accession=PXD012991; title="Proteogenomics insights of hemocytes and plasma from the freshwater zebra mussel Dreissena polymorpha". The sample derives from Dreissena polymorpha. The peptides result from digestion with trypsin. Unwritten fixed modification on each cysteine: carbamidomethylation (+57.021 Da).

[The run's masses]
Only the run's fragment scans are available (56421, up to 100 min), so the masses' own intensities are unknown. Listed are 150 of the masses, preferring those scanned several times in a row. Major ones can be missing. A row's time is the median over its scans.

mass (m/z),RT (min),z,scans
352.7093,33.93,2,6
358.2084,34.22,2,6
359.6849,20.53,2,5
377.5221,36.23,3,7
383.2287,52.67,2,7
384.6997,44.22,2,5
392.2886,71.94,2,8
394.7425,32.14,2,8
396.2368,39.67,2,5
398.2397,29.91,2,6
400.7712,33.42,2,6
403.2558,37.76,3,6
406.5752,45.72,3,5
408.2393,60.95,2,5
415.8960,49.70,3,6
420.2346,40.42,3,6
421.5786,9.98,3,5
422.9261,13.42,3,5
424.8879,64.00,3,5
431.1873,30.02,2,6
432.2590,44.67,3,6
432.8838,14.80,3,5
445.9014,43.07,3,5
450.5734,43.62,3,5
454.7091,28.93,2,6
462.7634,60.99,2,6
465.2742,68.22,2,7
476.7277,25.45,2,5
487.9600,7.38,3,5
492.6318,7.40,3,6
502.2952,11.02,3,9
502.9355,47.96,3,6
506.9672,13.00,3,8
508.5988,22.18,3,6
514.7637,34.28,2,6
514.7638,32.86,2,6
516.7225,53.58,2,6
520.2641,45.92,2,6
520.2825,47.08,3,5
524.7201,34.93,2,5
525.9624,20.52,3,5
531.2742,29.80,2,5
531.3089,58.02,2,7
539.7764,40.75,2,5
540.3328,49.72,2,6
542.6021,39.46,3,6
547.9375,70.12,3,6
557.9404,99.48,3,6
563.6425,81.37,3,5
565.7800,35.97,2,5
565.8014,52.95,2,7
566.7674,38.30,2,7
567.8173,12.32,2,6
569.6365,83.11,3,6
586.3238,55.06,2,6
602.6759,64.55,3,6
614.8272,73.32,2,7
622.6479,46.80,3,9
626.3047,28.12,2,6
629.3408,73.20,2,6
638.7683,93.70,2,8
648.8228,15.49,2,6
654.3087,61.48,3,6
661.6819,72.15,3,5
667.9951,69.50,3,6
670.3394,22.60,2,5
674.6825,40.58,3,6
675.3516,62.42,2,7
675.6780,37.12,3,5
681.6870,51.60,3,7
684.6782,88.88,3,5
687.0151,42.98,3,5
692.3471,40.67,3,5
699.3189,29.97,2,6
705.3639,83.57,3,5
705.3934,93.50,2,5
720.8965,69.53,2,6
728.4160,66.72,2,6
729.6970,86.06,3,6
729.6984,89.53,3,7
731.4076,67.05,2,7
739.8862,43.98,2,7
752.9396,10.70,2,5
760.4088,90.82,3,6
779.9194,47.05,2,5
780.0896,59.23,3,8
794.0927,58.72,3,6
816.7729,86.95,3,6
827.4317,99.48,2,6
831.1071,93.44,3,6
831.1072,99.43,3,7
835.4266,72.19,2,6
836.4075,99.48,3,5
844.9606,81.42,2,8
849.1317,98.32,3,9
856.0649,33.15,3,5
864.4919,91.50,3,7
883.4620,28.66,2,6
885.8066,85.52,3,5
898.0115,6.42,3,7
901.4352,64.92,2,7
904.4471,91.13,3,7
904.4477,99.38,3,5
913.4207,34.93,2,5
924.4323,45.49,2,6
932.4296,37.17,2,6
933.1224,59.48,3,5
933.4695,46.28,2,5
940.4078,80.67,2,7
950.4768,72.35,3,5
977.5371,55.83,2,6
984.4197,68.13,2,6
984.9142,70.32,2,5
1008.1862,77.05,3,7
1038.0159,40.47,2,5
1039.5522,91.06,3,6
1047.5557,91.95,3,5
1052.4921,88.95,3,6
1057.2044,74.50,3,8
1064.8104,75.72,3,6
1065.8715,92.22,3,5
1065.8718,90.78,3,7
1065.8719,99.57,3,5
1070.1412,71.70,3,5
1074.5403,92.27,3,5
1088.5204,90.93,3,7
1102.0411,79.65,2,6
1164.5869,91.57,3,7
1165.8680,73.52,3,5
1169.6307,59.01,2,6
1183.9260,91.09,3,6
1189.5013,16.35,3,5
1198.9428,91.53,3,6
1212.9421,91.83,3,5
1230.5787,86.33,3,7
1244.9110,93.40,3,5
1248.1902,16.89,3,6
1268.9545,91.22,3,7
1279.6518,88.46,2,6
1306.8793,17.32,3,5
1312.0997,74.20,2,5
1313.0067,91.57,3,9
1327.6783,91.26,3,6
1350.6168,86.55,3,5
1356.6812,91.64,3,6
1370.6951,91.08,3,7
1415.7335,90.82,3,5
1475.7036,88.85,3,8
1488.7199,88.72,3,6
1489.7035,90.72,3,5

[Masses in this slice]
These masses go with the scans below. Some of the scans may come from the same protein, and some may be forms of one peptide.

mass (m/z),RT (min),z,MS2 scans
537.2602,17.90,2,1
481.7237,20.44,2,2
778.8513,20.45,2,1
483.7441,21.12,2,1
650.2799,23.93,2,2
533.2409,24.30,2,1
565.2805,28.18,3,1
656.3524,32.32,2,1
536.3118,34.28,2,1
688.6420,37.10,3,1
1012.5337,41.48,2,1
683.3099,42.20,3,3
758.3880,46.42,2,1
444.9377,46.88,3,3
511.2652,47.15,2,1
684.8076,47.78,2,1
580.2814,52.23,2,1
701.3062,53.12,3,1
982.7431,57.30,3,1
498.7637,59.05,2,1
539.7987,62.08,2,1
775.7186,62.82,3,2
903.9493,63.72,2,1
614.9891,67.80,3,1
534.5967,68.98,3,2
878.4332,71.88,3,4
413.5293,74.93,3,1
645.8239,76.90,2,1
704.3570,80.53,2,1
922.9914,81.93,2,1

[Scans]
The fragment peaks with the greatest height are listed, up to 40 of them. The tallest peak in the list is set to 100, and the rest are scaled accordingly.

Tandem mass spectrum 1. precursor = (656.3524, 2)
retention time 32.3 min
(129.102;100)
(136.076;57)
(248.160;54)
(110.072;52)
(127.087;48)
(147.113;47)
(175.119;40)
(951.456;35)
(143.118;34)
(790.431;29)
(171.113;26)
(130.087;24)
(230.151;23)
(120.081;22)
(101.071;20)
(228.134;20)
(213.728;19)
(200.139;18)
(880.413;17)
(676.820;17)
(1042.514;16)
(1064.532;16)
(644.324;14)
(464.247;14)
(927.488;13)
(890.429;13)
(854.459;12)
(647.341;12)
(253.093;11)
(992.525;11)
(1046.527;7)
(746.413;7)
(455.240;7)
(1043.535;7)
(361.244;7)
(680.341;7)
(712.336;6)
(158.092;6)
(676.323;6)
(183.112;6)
Best candidate: GLVDHTQEAITK (confidence 90%)
Annotated peaks: 129.10 is y1-H2O, 248.16 is y2, 110.07 is immonium H, 147.11 is y1, 951.46 is b9, 143.12 is a2, 790.43 is y7, 171.11 is b2, 130.09 is y1-NH3, 230.15 is y2-H2O, 101.07 is immonium Q, 880.41 is b8, 1042.51 is y9, 1064.53 is b10, 464.25 is y8++, 927.49 is y8, 647.34 is p-H2O++, 253.09 is internal DH, 1046.53 is b10-H2O, 455.24 is y8-H2O++, 361.24 is y3

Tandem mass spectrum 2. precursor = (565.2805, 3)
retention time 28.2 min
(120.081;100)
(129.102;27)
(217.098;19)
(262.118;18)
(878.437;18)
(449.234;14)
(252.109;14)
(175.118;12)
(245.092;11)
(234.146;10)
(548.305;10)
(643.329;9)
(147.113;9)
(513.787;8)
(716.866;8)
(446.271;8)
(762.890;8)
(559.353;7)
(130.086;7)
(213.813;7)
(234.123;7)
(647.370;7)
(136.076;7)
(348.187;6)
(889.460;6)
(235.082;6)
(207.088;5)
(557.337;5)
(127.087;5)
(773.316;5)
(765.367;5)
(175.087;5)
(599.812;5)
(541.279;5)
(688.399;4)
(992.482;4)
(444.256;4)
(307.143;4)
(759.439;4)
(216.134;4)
Best candidate: FNFSGDHNKVVTNSK (confidence 99%)
Annotated peaks: 120.08 is immonium F, 129.10 is y1-H2O, 262.12 is b2, 449.23 is y4, 252.11 is internal HN, 245.09 is b2-NH3, 234.15 is y2, 548.31 is y5, 643.33 is y12++, 147.11 is y1, 513.79 is y9++, 716.87 is y13++, 130.09 is y1-NH3, 234.12 is a2, 647.37 is y6, 348.19 is y3, 765.37 is b14-H2O++, 599.81 is y11++, 216.13 is y2-H2O

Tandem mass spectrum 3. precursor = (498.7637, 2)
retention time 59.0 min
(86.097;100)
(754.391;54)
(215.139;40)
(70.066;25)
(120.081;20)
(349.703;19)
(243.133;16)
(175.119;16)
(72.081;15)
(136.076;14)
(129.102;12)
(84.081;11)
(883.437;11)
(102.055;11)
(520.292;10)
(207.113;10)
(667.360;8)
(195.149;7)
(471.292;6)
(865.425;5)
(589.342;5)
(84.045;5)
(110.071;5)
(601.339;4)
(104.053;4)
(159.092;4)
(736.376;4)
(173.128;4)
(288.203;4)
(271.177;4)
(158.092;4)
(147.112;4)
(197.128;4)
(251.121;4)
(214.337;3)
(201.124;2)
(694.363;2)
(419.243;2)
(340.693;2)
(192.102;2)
Best candidate: LESFTMLR (confidence 99%)
Annotated peaks: 86.10 is immonium L/I, 754.39 is y6, 215.14 is a2, 120.08 is immonium F, 243.13 is b2, 175.12 is y1, 883.44 is y7, 102.06 is immonium E, 520.29 is y4, 667.36 is y5, 865.43 is y7-H2O, 84.05 is immonium E-H2O, 104.05 is immonium M, 736.38 is y6-H2O, 288.20 is y2, 271.18 is y2-NH3, 158.09 is y1-NH3, 419.24 is y3

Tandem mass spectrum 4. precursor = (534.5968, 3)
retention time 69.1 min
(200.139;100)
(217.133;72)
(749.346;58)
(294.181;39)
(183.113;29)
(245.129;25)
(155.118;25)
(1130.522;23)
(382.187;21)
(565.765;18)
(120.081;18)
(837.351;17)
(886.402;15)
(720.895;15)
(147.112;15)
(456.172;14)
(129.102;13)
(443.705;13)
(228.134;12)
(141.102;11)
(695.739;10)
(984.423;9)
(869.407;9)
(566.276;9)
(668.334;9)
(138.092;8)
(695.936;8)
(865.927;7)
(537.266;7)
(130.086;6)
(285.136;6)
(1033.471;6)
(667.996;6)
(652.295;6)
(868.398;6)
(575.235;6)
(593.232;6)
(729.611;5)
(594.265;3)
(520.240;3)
Best candidate: NLPFPFHPDQDFK (confidence 99%)
Annotated peaks: 200.14 is a2, 217.13 is internal PF-CO, 749.35 is y6, 294.18 is y2, 245.13 is internal PF, 1130.52 is y9, 382.19 is internal PFH, 565.77 is y9++, 120.08 is immonium F, 886.40 is y7, 147.11 is y1, 456.17 is internal PDQD, 129.10 is y1-H2O, 443.71 is y7++, 228.13 is b2, 537.27 is y4, 130.09 is y1-NH3, 285.14 is internal FH, 1033.47 is y8, 652.30 is y5, 868.40 is y7-H2O, 594.27 is internal PFHPD, 520.24 is y4-NH3

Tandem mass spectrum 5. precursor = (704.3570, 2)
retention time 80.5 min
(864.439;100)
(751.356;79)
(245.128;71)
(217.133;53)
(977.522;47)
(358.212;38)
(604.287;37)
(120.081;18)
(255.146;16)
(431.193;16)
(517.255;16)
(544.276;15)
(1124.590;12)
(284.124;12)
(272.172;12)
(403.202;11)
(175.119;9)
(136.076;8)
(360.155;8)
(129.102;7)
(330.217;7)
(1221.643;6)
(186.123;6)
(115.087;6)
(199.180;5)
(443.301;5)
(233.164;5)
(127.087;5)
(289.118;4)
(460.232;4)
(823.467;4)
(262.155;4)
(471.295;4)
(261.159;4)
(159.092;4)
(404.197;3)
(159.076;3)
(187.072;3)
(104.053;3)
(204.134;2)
Best candidate: ADPFIIFSGGMPR (confidence 99%)
Annotated peaks: 864.44 is y8, 751.36 is y7, 245.13 is internal PF, 217.13 is internal PF-CO, 977.52 is y9, 358.21 is internal PFI, 604.29 is y6, 120.08 is immonium F, 255.15 is y2-NH3, 431.19 is b4, 517.26 is y5, 544.28 is b5, 1124.59 is y10, 284.12 is b3, 272.17 is y2, 175.12 is y1, 360.16 is internal DPF, 1221.64 is y11, 233.16 is internal FI-CO, 460.23 is y4, 471.30 is internal PFII, 261.16 is internal FI, 159.08 is a2, 187.07 is b2, 104.05 is immonium M

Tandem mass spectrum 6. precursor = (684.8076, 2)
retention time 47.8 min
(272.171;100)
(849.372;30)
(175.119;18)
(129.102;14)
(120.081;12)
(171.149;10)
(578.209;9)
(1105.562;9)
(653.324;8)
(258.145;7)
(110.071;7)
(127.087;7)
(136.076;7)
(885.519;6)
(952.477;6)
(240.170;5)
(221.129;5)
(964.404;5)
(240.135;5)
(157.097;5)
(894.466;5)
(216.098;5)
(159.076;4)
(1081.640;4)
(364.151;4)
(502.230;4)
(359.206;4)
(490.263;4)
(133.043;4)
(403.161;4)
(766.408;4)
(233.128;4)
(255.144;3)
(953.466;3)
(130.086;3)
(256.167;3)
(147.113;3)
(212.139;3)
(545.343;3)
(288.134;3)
Best candidate: VGTFDPYSDDPR (confidence 99%)
Annotated peaks: 272.17 is y2, 849.37 is y7, 175.12 is y1, 129.10 is a2, 120.08 is immonium F, 578.21 is internal PYSDD, 258.15 is b3, 136.08 is immonium Y, 964.40 is y8, 240.14 is b3-H2O, 157.10 is b2, 159.08 is internal GT, 364.15 is internal TFD, 502.23 is y4, 255.14 is y2-NH3

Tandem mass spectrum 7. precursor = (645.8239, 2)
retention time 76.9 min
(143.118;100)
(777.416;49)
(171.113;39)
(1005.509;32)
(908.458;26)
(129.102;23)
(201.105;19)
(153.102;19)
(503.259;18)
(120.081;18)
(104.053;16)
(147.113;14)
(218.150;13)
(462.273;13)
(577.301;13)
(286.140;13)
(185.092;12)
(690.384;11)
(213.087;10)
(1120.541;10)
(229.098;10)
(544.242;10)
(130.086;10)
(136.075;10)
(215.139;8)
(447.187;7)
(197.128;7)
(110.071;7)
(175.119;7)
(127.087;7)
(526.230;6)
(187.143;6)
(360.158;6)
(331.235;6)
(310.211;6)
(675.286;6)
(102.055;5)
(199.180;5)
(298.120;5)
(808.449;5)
Best candidate: GIDPMSLDMLAK (confidence 99%)
Annotated peaks: 143.12 is a2, 777.42 is y7, 171.11 is b2, 1005.51 is y9, 908.46 is y8, 129.10 is y1-H2O, 153.10 is b2-H2O, 503.26 is y9++, 104.05 is immonium M, 147.11 is y1, 218.15 is y2, 462.27 is y4, 577.30 is y5, 286.14 is b3, 185.09 is internal DP-CO, 690.38 is y6, 213.09 is internal DP, 1120.54 is y10, 544.24 is internal PMSLD, 130.09 is y1-NH3, 447.19 is internal MSLD, 360.16 is internal LDM, 331.24 is y3, 675.29 is internal PMSLDM

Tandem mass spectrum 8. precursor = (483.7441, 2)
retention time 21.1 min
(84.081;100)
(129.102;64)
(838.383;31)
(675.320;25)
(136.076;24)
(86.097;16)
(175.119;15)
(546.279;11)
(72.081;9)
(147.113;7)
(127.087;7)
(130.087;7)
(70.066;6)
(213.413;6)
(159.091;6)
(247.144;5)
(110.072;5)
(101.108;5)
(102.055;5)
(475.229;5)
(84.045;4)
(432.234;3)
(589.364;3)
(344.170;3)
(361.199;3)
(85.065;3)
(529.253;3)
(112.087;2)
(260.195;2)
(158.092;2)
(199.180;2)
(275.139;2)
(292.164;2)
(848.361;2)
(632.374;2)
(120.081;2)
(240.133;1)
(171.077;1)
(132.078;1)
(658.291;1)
Best candidate: KYENAWR (confidence 99%)
Annotated peaks: 84.08 is immonium K-NH3, 838.38 is y6, 675.32 is y5, 136.08 is immonium Y, 175.12 is y1, 546.28 is y4, 159.09 is immonium W, 101.11 is a1, 102.06 is immonium E, 475.23 is p-NH3++, 84.05 is immonium E-H2O, 432.23 is y3, 344.17 is y2-NH3, 361.20 is y2, 529.25 is y4-NH3, 112.09 is immonium R-NH3, 158.09 is y1-NH3, 275.14 is b2-NH3, 292.16 is b2, 658.29 is y5-NH3

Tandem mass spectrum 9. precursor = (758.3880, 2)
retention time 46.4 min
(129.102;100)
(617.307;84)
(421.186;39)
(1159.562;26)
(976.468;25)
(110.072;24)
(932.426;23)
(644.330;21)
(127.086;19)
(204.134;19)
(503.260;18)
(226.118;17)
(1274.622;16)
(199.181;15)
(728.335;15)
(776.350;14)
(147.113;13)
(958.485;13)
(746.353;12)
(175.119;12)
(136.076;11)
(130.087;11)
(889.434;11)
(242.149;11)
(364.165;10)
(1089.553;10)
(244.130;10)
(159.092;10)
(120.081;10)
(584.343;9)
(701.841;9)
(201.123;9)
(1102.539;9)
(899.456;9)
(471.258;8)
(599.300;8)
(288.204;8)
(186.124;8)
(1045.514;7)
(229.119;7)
Best candidate: LDKGGLWEPVGCGK (confidence 99%)
Annotated peaks: 129.10 is y1-H2O, 617.31 is y6, 421.19 is y4, 1159.56 is y11, 932.43 is y8, 644.33 is y12++, 204.13 is y2, 728.34 is y7-H2O, 147.11 is y1, 746.35 is y7, 130.09 is y1-NH3, 364.17 is y3, 244.13 is internal DK, 159.09 is immonium W, 584.34 is b6, 701.84 is y13++, 201.12 is a2, 1102.54 is y10, 899.46 is b8, 471.26 is b5, 186.12 is y2-H2O, 1045.51 is y9, 229.12 is b2

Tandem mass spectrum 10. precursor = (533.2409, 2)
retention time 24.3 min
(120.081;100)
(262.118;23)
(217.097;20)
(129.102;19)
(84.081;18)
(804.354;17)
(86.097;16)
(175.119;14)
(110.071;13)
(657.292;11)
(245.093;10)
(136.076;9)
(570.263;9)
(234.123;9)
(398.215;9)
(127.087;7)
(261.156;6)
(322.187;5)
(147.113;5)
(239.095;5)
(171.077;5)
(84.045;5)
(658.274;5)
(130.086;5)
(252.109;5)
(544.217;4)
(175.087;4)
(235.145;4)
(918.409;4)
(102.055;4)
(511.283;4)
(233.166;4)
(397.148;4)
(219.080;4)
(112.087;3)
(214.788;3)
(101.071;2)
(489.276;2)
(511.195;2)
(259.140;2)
Best candidate: FNFSGDHNK (confidence 95%)
Annotated peaks: 120.08 is immonium F, 262.12 is b2, 129.10 is y1-H2O, 84.08 is immonium K-NH3, 110.07 is immonium H, 657.29 is y6, 245.09 is b2-NH3, 570.26 is y5, 234.12 is a2, 398.22 is y3, 261.16 is y2, 147.11 is y1, 130.09 is y1-NH3, 252.11 is internal HN, 918.41 is y8, 397.15 is internal SGDH

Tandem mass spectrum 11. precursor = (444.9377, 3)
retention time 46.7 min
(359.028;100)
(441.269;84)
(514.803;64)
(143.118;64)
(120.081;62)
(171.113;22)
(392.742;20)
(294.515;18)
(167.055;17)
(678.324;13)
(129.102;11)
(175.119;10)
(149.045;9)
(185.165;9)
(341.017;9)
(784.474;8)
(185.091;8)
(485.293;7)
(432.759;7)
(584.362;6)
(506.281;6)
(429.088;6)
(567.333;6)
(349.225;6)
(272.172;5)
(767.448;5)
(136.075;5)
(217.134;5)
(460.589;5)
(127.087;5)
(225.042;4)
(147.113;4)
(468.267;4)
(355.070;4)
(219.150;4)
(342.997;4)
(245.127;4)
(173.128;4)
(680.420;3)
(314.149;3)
Best candidate: no reliable match

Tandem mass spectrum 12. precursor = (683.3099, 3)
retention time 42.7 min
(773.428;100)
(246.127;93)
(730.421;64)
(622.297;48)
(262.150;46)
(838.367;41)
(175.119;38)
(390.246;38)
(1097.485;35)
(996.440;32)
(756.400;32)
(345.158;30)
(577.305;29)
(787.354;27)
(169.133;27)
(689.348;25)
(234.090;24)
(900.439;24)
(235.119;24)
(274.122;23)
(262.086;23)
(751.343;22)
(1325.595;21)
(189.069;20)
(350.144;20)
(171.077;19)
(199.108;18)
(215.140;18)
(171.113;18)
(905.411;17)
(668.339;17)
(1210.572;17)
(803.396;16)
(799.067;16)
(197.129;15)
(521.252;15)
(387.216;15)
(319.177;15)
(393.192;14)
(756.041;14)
Best candidate: CTLNPHDLTGTSETQMSR (confidence 99%)
Annotated peaks: 622.30 is y5, 262.15 is y2, 838.37 is b7, 175.12 is y1, 1097.49 is y10, 996.44 is y9, 234.09 is a2, 262.09 is b2, 751.34 is y6, 1325.60 is y12, 350.14 is internal PHD, 1210.57 is b11, 521.25 is y4, 393.19 is y3

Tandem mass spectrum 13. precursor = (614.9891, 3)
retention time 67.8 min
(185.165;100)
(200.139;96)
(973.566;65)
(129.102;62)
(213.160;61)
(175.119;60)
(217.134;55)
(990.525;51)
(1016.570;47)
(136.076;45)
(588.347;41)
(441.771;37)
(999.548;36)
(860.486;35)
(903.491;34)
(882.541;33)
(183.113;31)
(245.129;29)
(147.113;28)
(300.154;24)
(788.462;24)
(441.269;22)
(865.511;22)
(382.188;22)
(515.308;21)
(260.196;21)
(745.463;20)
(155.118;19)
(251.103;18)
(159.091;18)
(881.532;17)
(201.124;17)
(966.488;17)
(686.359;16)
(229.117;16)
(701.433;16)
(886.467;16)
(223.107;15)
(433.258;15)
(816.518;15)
Relative to scan 4, this peptide measures about 241.18 Da heavier. Shared peaks include scan 4's y1. Shifted by that mass, divided by the ion's charge: scan 4's y6 to 990.53 (y8 here), y9++ to 686.36 (y11++ here).
Best candidate: NLPFPFHPDQDFKIK (confidence 90%)
Annotated peaks: 200.14 is a2, 129.10 is y1-H2O, 990.53 is y8, 147.11 is y1, 260.20 is y2, 686.36 is y11++

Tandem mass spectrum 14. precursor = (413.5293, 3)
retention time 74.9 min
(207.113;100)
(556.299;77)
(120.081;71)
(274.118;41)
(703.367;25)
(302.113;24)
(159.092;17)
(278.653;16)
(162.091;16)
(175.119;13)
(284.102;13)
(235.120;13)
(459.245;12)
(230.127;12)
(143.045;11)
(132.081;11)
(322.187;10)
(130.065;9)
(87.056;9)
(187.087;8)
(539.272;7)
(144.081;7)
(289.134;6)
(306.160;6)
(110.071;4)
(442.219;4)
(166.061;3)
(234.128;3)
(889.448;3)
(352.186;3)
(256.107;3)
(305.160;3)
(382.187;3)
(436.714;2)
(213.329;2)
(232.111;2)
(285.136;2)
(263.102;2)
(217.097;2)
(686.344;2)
Best candidate: SFDWFPHFR (confidence 99%)
Annotated peaks: 207.11 is a2, 556.30 is y4, 120.08 is immonium F, 274.12 is internal DW-CO, 703.37 is y5, 302.11 is internal DW, 159.09 is immonium W, 278.65 is y4++, 175.12 is y1, 235.12 is internal PH, 459.25 is y3, 230.13 is y3++, 322.19 is y2, 539.27 is y4-NH3, 110.07 is immonium H, 442.22 is y3-NH3, 889.45 is y6, 352.19 is y5++, 305.16 is y2-NH3, 382.19 is internal FPH, 436.71 is y6-NH3++, 285.14 is internal HF, 263.10 is internal FD, 217.10 is b2-H2O, 686.34 is y5-NH3

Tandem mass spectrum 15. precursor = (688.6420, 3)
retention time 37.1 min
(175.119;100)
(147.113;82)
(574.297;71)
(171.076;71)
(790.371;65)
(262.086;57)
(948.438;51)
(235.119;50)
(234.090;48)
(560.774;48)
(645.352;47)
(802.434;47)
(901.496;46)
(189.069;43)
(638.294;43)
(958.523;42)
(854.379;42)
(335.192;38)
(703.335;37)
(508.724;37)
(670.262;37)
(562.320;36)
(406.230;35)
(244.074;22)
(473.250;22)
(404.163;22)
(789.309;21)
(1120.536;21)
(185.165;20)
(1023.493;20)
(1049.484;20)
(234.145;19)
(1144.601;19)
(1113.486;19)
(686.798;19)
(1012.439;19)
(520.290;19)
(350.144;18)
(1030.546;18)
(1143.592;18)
Against scan 12, the neutral mass is about 16.00 Da heavier. The peaks in common include scan 12's b2 and y1. Moved by the same mass: scan 12's y5 to 638.29, y9 to 1012.44, y10 to 1113.49.
Best candidate: CTLNPHDLTGTSETQM(ox)SR (confidence 90%)
Annotated peaks: 175.12 is y1, 574.30 is y5-CH4SO, 790.37 is y7-CH4SO, 262.09 is b2, 948.44 is y9-CH4SO, 234.09 is a2, 638.29 is y5, 703.34 is y6-CH4SO, 244.07 is b2-H2O, 473.25 is y4-CH4SO, 1049.48 is y10-CH4SO, 1113.49 is y10, 1012.44 is y9, 350.14 is internal PHD

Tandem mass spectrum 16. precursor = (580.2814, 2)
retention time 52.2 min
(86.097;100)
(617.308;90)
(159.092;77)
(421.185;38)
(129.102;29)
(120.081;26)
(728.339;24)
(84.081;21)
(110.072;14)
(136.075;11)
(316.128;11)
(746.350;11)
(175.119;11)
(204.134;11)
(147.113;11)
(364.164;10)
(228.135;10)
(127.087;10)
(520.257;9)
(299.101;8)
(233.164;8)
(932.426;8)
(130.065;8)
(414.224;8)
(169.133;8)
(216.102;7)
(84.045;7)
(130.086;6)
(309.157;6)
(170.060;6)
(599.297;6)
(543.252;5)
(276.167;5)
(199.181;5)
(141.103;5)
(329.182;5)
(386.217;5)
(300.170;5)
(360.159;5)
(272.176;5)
Against scan 9, the neutral mass is about 356.21 Da lighter. Shared peaks include that scan's y1, y2, y3, y4, y6, y7 and y8. Shifted by that mass: scan 9's b6 to 228.14 (b3 here), b8 to 543.25 (b5 here).
Best candidate: GGLWEPVGCGK (confidence 99%)
Annotated peaks: 86.10 is immonium L/I, 617.31 is y6, 159.09 is immonium W, 421.19 is y4, 129.10 is y1-H2O, 728.34 is y7-H2O, 84.08 is immonium K-NH3, 316.13 is internal WE, 746.35 is y7, 204.13 is y2, 147.11 is y1, 364.16 is y3, 228.14 is b3, 520.26 is y5, 932.43 is y8, 84.05 is immonium E-H2O, 130.09 is y1-NH3, 309.16 is y6++, 543.25 is b5, 300.17 is internal LW, 272.18 is internal LW-CO

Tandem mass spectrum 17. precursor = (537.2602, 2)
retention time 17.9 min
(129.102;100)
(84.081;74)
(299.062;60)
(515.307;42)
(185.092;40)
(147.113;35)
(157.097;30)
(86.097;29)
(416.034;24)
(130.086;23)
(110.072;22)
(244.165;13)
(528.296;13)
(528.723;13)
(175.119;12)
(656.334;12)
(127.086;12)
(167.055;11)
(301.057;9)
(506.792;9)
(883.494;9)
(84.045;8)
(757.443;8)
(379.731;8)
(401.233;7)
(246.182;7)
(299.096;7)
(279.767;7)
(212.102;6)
Best candidate: none found

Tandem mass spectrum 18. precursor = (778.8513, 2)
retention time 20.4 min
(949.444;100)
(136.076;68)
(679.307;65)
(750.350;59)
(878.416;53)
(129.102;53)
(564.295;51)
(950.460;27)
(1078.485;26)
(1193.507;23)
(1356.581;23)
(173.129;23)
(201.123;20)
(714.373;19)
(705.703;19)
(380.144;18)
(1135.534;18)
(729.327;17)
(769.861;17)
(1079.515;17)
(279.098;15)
Best candidate: VTYDEAQADCKTR (confidence 99%)
Annotated peaks: 949.44 is y8, 136.08 is immonium Y, 679.31 is y5, 750.35 is y6, 878.42 is y7, 564.30 is y4, 1078.49 is y9, 1193.51 is y10, 1356.58 is y11, 173.13 is a2, 201.12 is b2, 380.14 is internal TYD, 729.33 is y12++, 769.86 is p-H2O++, 279.10 is internal YD

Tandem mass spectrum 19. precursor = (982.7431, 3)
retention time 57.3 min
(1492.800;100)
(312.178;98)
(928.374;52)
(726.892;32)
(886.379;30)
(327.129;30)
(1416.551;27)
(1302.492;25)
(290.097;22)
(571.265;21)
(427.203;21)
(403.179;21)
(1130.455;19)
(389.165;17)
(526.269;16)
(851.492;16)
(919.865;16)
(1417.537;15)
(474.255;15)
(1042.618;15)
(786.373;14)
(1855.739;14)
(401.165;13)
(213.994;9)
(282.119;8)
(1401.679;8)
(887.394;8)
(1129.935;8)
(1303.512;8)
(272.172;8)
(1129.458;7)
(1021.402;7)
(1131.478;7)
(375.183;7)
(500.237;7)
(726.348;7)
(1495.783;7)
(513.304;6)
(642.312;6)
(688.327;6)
Best candidate: VSSDLWSEGEPNDLNGDEDCAEVDHR via the M+1 peak (confidence 90%)
Annotated peaks: 312.18 is y2, 928.37 is y16++, 886.38 is y7, 327.13 is internal PND, 1416.55 is y12, 1302.49 is y11, 290.10 is internal SSD, 427.20 is y3, 403.18 is internal SSDL, 1130.46 is y9, 389.17 is b4, 526.27 is y4, 919.87 is y16-NH3++, 1855.74 is y16, 1021.40 is y18++, 726.35 is y6, 688.33 is b6

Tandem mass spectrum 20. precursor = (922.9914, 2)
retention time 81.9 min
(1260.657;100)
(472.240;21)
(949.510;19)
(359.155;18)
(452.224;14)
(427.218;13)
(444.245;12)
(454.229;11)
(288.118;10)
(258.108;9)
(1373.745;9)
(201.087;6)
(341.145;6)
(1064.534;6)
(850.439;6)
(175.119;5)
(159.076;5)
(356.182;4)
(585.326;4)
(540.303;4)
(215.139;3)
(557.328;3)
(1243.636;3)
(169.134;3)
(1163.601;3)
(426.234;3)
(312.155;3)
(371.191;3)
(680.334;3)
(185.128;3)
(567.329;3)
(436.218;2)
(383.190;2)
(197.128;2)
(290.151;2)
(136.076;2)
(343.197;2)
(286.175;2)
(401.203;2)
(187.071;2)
Best candidate: TGEALIPVDVGILDNYR (confidence 99%)
Annotated peaks: 1260.66 is y11, 472.24 is b5, 949.51 is y8, 359.16 is b4, 452.22 is y3, 444.25 is a5, 454.23 is b5-H2O, 288.12 is b3, 258.11 is internal GEA, 1373.75 is y12, 201.09 is internal EA, 341.15 is b4-H2O, 1064.53 is y9, 850.44 is y7, 175.12 is y1, 159.08 is b2, 585.33 is b6, 557.33 is a6, 1243.64 is y11-NH3, 169.13 is internal PV-CO, 1163.60 is y10, 312.16 is internal PVD, 371.19 is internal GEAL, 680.33 is y5, 185.13 is internal AL, 197.13 is internal PV, 136.08 is immonium Y, 187.07 is internal GE

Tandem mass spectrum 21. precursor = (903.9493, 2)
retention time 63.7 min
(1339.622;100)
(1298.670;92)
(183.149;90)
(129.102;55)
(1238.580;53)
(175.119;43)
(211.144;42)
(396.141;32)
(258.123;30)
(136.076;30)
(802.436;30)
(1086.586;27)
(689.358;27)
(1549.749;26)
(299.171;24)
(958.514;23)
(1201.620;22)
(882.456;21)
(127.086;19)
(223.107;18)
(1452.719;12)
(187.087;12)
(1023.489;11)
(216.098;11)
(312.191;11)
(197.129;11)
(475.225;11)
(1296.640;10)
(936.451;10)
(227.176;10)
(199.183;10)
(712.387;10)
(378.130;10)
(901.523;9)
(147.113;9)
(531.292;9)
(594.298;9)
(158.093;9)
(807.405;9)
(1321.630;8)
Best candidate: AWPITGGTSENVNGFTR (confidence 90%)
Annotated peaks: 1339.62 is y13, 1238.58 is y12, 175.12 is y1, 258.12 is b2, 1549.75 is y15, 1452.72 is y14, 1023.49 is y9, 216.10 is internal TGG, 312.19 is internal PIT, 936.45 is y8, 594.30 is y5, 158.09 is y1-NH3, 807.41 is y7, 1321.63 is y13-H2O

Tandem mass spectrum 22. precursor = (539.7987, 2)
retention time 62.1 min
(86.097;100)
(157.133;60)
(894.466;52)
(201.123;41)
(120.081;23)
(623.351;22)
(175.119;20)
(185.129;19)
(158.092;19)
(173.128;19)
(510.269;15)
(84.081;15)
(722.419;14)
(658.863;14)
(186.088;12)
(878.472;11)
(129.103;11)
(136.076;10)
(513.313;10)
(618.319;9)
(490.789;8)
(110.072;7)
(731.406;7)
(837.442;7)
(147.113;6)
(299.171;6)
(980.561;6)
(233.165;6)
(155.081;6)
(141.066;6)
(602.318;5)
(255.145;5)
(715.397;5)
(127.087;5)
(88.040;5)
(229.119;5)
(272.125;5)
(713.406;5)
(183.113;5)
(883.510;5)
Best candidate: SLFINDTLR (confidence 85%); alternatively LSFLEGKER (confidence 10%)
Annotated peaks (first sequence): 86.10 is immonium L/I, 201.12 is b2, 120.08 is immonium F, 175.12 is y1, 158.09 is y1-NH3, 173.13 is a2, 878.47 is y7, 618.32 is y5, 731.41 is y6, 88.04 is immonium D, 183.11 is b2-H2O

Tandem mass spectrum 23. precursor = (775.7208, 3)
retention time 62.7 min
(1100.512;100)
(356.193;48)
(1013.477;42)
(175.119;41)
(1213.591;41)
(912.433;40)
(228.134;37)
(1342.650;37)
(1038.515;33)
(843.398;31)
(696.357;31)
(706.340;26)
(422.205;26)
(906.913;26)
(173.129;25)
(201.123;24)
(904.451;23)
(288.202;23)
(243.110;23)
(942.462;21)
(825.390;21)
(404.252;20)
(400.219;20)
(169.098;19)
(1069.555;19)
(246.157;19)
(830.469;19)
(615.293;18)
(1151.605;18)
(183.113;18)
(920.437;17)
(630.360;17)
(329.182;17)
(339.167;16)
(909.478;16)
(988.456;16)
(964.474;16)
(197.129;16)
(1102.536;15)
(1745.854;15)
Best candidate: no reliable match

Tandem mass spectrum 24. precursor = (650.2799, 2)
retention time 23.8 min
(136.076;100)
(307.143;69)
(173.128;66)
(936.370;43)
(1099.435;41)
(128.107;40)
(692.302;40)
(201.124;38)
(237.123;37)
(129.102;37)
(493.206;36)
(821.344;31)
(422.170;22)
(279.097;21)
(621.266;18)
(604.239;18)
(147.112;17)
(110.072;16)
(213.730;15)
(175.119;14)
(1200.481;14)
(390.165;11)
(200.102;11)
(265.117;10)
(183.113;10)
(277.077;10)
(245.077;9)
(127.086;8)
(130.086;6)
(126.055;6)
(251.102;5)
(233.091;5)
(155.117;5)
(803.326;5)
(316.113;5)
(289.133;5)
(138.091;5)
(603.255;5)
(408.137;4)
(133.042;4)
Against scan 18, the neutral mass is about 257.14 Da lighter. Shared peaks include that scan's b2. Moved by the same mass: that scan's y4 to 307.14 (y2 here), y5 to 422.17 (y3 here), y6 to 493.21 (y4 here), y7 to 621.27 (y5 here), y8 to 692.30 (y6 here).
Best candidate: VTYDEAQADCK (confidence 99%)
Annotated peaks: 136.08 is immonium Y, 307.14 is y2, 173.13 is a2, 936.37 is y8, 1099.44 is y9, 692.30 is y6, 201.12 is b2, 237.12 is internal TY-CO, 129.10 is y1-H2O, 493.21 is y4, 821.34 is y7, 422.17 is y3, 279.10 is internal YD, 621.27 is y5, 604.24 is y5-NH3, 147.11 is y1, 1200.48 is y10, 200.10 is internal AQ, 265.12 is internal TY, 183.11 is b2-H2O, 245.08 is internal DE, 130.09 is y1-NH3, 251.10 is internal YD-CO, 803.33 is y7-H2O, 316.11 is internal DEA, 289.13 is y2-H2O, 603.26 is y5-H2O, 408.14 is internal YDE, 133.04 is immonium C(cam)

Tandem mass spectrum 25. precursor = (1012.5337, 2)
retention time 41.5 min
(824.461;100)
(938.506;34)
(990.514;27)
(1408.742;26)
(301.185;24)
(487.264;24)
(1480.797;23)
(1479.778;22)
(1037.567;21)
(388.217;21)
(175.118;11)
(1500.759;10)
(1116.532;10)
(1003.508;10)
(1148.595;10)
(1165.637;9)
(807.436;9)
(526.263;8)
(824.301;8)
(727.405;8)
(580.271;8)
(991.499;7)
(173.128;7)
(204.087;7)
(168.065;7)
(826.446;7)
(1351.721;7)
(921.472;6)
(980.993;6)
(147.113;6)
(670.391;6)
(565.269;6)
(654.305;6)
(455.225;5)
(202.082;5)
Best candidate: TVSNAAAGSVQVNPGPQGQLK via the M+1 peak (confidence 99%)
Annotated peaks: 824.46 is y8, 938.51 is y9, 1408.74 is y14, 1479.78 is y15, 1037.57 is y10, 1003.51 is p-NH3++, 1148.60 is y11-NH3, 1165.64 is y11, 807.44 is y8-NH3, 526.26 is b6-H2O, 727.41 is y7, 173.13 is a2, 1351.72 is y13, 921.47 is y9-NH3, 147.11 is y1, 670.39 is y6, 565.27 is internal PGPQGQ, 455.23 is b5-H2O, 202.08 is internal SN

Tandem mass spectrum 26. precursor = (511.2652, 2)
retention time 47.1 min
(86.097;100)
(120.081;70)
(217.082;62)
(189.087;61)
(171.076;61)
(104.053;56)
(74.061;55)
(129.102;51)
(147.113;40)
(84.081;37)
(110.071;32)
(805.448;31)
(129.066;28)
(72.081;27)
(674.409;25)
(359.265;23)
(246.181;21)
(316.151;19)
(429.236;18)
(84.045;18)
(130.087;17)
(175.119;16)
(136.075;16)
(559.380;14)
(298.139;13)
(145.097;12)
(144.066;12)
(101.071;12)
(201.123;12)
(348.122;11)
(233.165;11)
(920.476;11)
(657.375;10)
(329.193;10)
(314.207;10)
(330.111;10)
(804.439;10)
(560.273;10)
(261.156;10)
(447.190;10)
Best candidate: TDMDTVLVK (confidence 99%)
Annotated peaks: 86.10 is immonium L/I, 217.08 is b2, 189.09 is a2, 104.05 is immonium M, 74.06 is a1, 129.10 is y1-H2O, 147.11 is y1, 84.08 is immonium K-NH3, 805.45 is y7, 72.08 is immonium V, 674.41 is y6, 359.27 is y3, 246.18 is y2, 316.15 is internal DTV, 429.24 is internal DTVL, 130.09 is y1-NH3, 559.38 is y5, 298.14 is internal DTV-H2O, 201.12 is internal TV, 348.12 is b3, 920.48 is y8, 657.38 is y6-NH3, 329.19 is y6-NH3++, 314.21 is internal TVL, 330.11 is b3-H2O, 447.19 is internal MDTV

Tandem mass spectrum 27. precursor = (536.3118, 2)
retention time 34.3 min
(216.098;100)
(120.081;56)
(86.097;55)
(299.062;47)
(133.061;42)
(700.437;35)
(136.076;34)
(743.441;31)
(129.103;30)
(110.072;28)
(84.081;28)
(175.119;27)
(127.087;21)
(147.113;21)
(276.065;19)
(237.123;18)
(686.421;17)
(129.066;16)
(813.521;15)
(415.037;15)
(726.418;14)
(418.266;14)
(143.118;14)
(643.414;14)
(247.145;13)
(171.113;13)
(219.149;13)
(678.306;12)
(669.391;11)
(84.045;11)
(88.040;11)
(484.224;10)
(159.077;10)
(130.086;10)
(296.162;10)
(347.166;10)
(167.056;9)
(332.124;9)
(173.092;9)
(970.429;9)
Best candidate: TNLGPK(carb)GTLK (confidence 90%)
Annotated peaks: 216.10 is b2, 86.10 is immonium L/I, 743.44 is y7, 129.10 is y1-H2O, 84.08 is immonium K-NH3, 147.11 is y1, 686.42 is y6, 726.42 is y7-NH3, 418.27 is y4, 669.39 is y6-NH3, 130.09 is y1-NH3

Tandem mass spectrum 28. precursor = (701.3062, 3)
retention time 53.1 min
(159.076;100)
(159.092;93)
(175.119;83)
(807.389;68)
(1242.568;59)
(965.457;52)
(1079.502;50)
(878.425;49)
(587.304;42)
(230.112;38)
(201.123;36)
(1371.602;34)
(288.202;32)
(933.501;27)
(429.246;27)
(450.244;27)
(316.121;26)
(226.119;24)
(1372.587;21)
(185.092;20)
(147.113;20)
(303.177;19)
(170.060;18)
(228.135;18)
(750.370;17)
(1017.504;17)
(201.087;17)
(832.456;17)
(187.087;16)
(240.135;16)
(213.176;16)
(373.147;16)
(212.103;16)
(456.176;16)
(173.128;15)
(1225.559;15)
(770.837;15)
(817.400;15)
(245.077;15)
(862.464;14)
Best candidate: TGAEDAWEYNSAGYHFQR (confidence 99%)
Annotated peaks: 159.08 is b2, 159.09 is immonium W, 175.12 is y1, 807.39 is y6, 1242.57 is y10, 965.46 is y8, 1079.50 is y9, 878.43 is y7, 587.30 is y4, 230.11 is b3, 1371.60 is y11, 450.24 is y3, 303.18 is y2, 750.37 is y5, 201.09 is internal AE, 212.10 is b3-H2O, 456.18 is b5-H2O, 770.84 is y12-NH3++, 245.08 is internal ED

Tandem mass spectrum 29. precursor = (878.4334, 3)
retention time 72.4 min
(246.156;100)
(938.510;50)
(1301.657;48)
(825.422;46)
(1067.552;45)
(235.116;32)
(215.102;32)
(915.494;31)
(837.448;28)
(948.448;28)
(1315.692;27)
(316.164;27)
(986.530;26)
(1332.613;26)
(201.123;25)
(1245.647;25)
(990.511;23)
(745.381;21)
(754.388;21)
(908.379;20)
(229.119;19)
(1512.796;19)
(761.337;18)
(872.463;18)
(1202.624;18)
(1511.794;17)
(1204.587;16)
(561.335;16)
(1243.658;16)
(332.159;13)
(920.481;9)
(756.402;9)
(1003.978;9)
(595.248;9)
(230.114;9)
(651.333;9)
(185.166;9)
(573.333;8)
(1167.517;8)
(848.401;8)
Best candidate: FSVYLQHGAEAEPHEIAFVFDAR (confidence 90%)
Annotated peaks: 246.16 is y2, 938.51 is y8, 1301.66 is y11, 825.42 is y7, 1067.55 is y9, 235.12 is internal PH, 948.45 is y17++, 316.16 is b3-H2O, 1332.61 is b12, 754.39 is y6, 1204.59 is y10, 920.48 is y8-H2O, 1003.98 is y18-NH3++, 651.33 is y11++, 848.40 is b15++

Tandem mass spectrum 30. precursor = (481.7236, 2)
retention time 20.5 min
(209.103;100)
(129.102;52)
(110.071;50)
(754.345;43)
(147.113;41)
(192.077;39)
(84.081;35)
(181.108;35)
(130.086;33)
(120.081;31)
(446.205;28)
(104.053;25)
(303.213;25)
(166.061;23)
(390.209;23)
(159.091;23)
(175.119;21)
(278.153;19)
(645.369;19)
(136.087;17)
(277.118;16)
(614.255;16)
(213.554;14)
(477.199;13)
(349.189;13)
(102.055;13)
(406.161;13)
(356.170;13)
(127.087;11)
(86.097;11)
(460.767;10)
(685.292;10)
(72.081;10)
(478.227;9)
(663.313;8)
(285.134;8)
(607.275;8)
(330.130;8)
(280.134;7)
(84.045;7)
Best candidate: AHFEEMAK (confidence 70%)
Annotated peaks: 209.10 is b2, 129.10 is y1-H2O, 110.07 is immonium H, 754.35 is y6, 147.11 is y1, 84.08 is immonium K-NH3, 181.11 is a2, 130.09 is y1-NH3, 120.08 is immonium F, 446.21 is y7++, 104.05 is immonium M, 277.12 is internal FE, 614.26 is b5, 349.19 is y3, 102.06 is immonium E, 406.16 is internal FEE, 356.17 is b3, 478.23 is y4, 285.13 is internal HF, 607.28 is y5, 84.05 is immonium E-H2O

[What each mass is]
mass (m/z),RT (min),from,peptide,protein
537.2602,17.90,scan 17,unknown,-
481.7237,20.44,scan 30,AHFEEMAK (uncertain),-
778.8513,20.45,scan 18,VTYDEAQADCKTR,C-type lectin domain-containing protein (A0A9D4IMM0)
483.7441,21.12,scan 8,KYENAWR,C-type lectin domain-containing protein (A0A9D4IMM0)
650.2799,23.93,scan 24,VTYDEAQADCK,C-type lectin domain-containing protein (A0A9D4IMM0)
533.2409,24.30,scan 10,FNFSGDHNK,Galectin (A0A9D4KU84)
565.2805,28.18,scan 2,FNFSGDHNKVVTNSK,Galectin (A0A9D4KU84)
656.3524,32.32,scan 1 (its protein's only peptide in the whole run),GLVDHTQEAITK,Peroxidase (A0A9D4E0B5) (rests on one peptide)
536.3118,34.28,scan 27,TNLGPK(carb)GTLK,T-complex protein 1 subunit zeta (A0A9D4N4L4)
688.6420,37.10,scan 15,CTLNPHDLTGTSETQM(ox)SR,Lethal giant larvae homologue 2 domain-containing protein (A0A9D4RMQ0)
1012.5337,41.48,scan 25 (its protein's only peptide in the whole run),TVSNAAAGSVQVNPGPQGQLK via the M+1 peak,RRM domain-containing protein (A0A9D4LSF1) (rests on one peptide)
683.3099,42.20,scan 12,CTLNPHDLTGTSETQMSR,Lethal giant larvae homologue 2 domain-containing protein (A0A9D4RMQ0)
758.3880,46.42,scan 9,LDKGGLWEPVGCGK,C-type lectin domain-containing protein (A0A9D4IMM0)
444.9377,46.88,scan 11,unknown,-
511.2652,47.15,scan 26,TDMDTVLVK,T-complex protein 1 subunit zeta (A0A9D4N4L4)
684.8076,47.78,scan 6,VGTFDPYSDDPR,Lethal giant larvae homologue 2 domain-containing protein (A0A9D4RMQ0)
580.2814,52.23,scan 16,GGLWEPVGCGK,C-type lectin domain-containing protein (A0A9D4IMM0)
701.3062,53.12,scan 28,TGAEDAWEYNSAGYHFQR,Apple domain-containing protein (A0A9D4BQ93)
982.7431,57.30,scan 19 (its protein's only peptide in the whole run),VSSDLWSEGEPNDLNGDEDCAEVDHR via the M+1 peak,C-type lectin domain-containing protein (A0A9D4HSS4) (rests on one peptide)
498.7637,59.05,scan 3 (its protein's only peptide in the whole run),LESFTMLR,C-type lectin domain-containing protein (A0A9D4HSS4) (rests on one peptide)
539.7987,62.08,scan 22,SLFINDTLR,Spliceosome-associated protein CWC15 homolog (A0A9D4JCW0)
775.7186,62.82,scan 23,unknown,-
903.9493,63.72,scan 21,AWPITGGTSENVNGFTR,Lethal giant larvae homologue 2 domain-containing protein (A0A9D4RMQ0)
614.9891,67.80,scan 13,NLPFPFHPDQDFKIK,Galectin (A0A9D4KU84)
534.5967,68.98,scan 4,NLPFPFHPDQDFK,Galectin (A0A9D4KU84)
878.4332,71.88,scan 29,FSVYLQHGAEAEPHEIAFVFDAR,Galectin (A0A9D4KU84)
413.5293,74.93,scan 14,SFDWFPHFR,Apple domain-containing protein (A0A9D4BQ93)
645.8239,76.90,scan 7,GIDPMSLDMLAK,T-complex protein 1 subunit zeta (A0A9D4N4L4)
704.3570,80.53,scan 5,ADPFIIFSGGMPR,Lethal giant larvae homologue 2 domain-containing protein (A0A9D4RMQ0)
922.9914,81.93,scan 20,TGEALIPVDVGILDNYR,T-complex protein 1 subunit zeta (A0A9D4N4L4)

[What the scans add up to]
- Scans 2, 4, 10, 13 and 29: 5 peptides of Galectin (DPMN_087445, A0A9D4KU84). These scans cover residues 37-74 and 86-100 of its 146 residues.
- Scans 3 and 19: 2 peptides of C-type lectin domain-containing protein (DPMN_056007, A0A9D4HSS4). These scans cover residues 51-58 and 99-124 of its 237 residues.
- Scans 5, 6, 12, 15 and 21: 4 peptides of Lethal giant larvae homologue 2 domain-containing protein (DPMN_035225, A0A9D4RMQ0). These scans cover residues 288-300, 419-435, 492-503 and 625-642 of its 1100 residues.
- Scans 7, 20, 26 and 27: 4 peptides of T-complex protein 1 subunit zeta (DPMN_011215, A0A9D4N4L4). These scans cover residues 36-45, 200-208, 296-307 and 483-499 of its 533 residues.
- Scans 8, 9, 16, 18 and 24: 5 peptides of C-type lectin domain-containing protein (DPMN_159138, A0A9D4IMM0). These scans cover residues 53-65, 100-106 and 133-146 of its 187 residues.
- Scans 14 and 28: 2 peptides of Apple domain-containing protein (DPMN_079642, A0A9D4BQ93). These scans cover residues 247-255 and 265-282 of its 286 residues.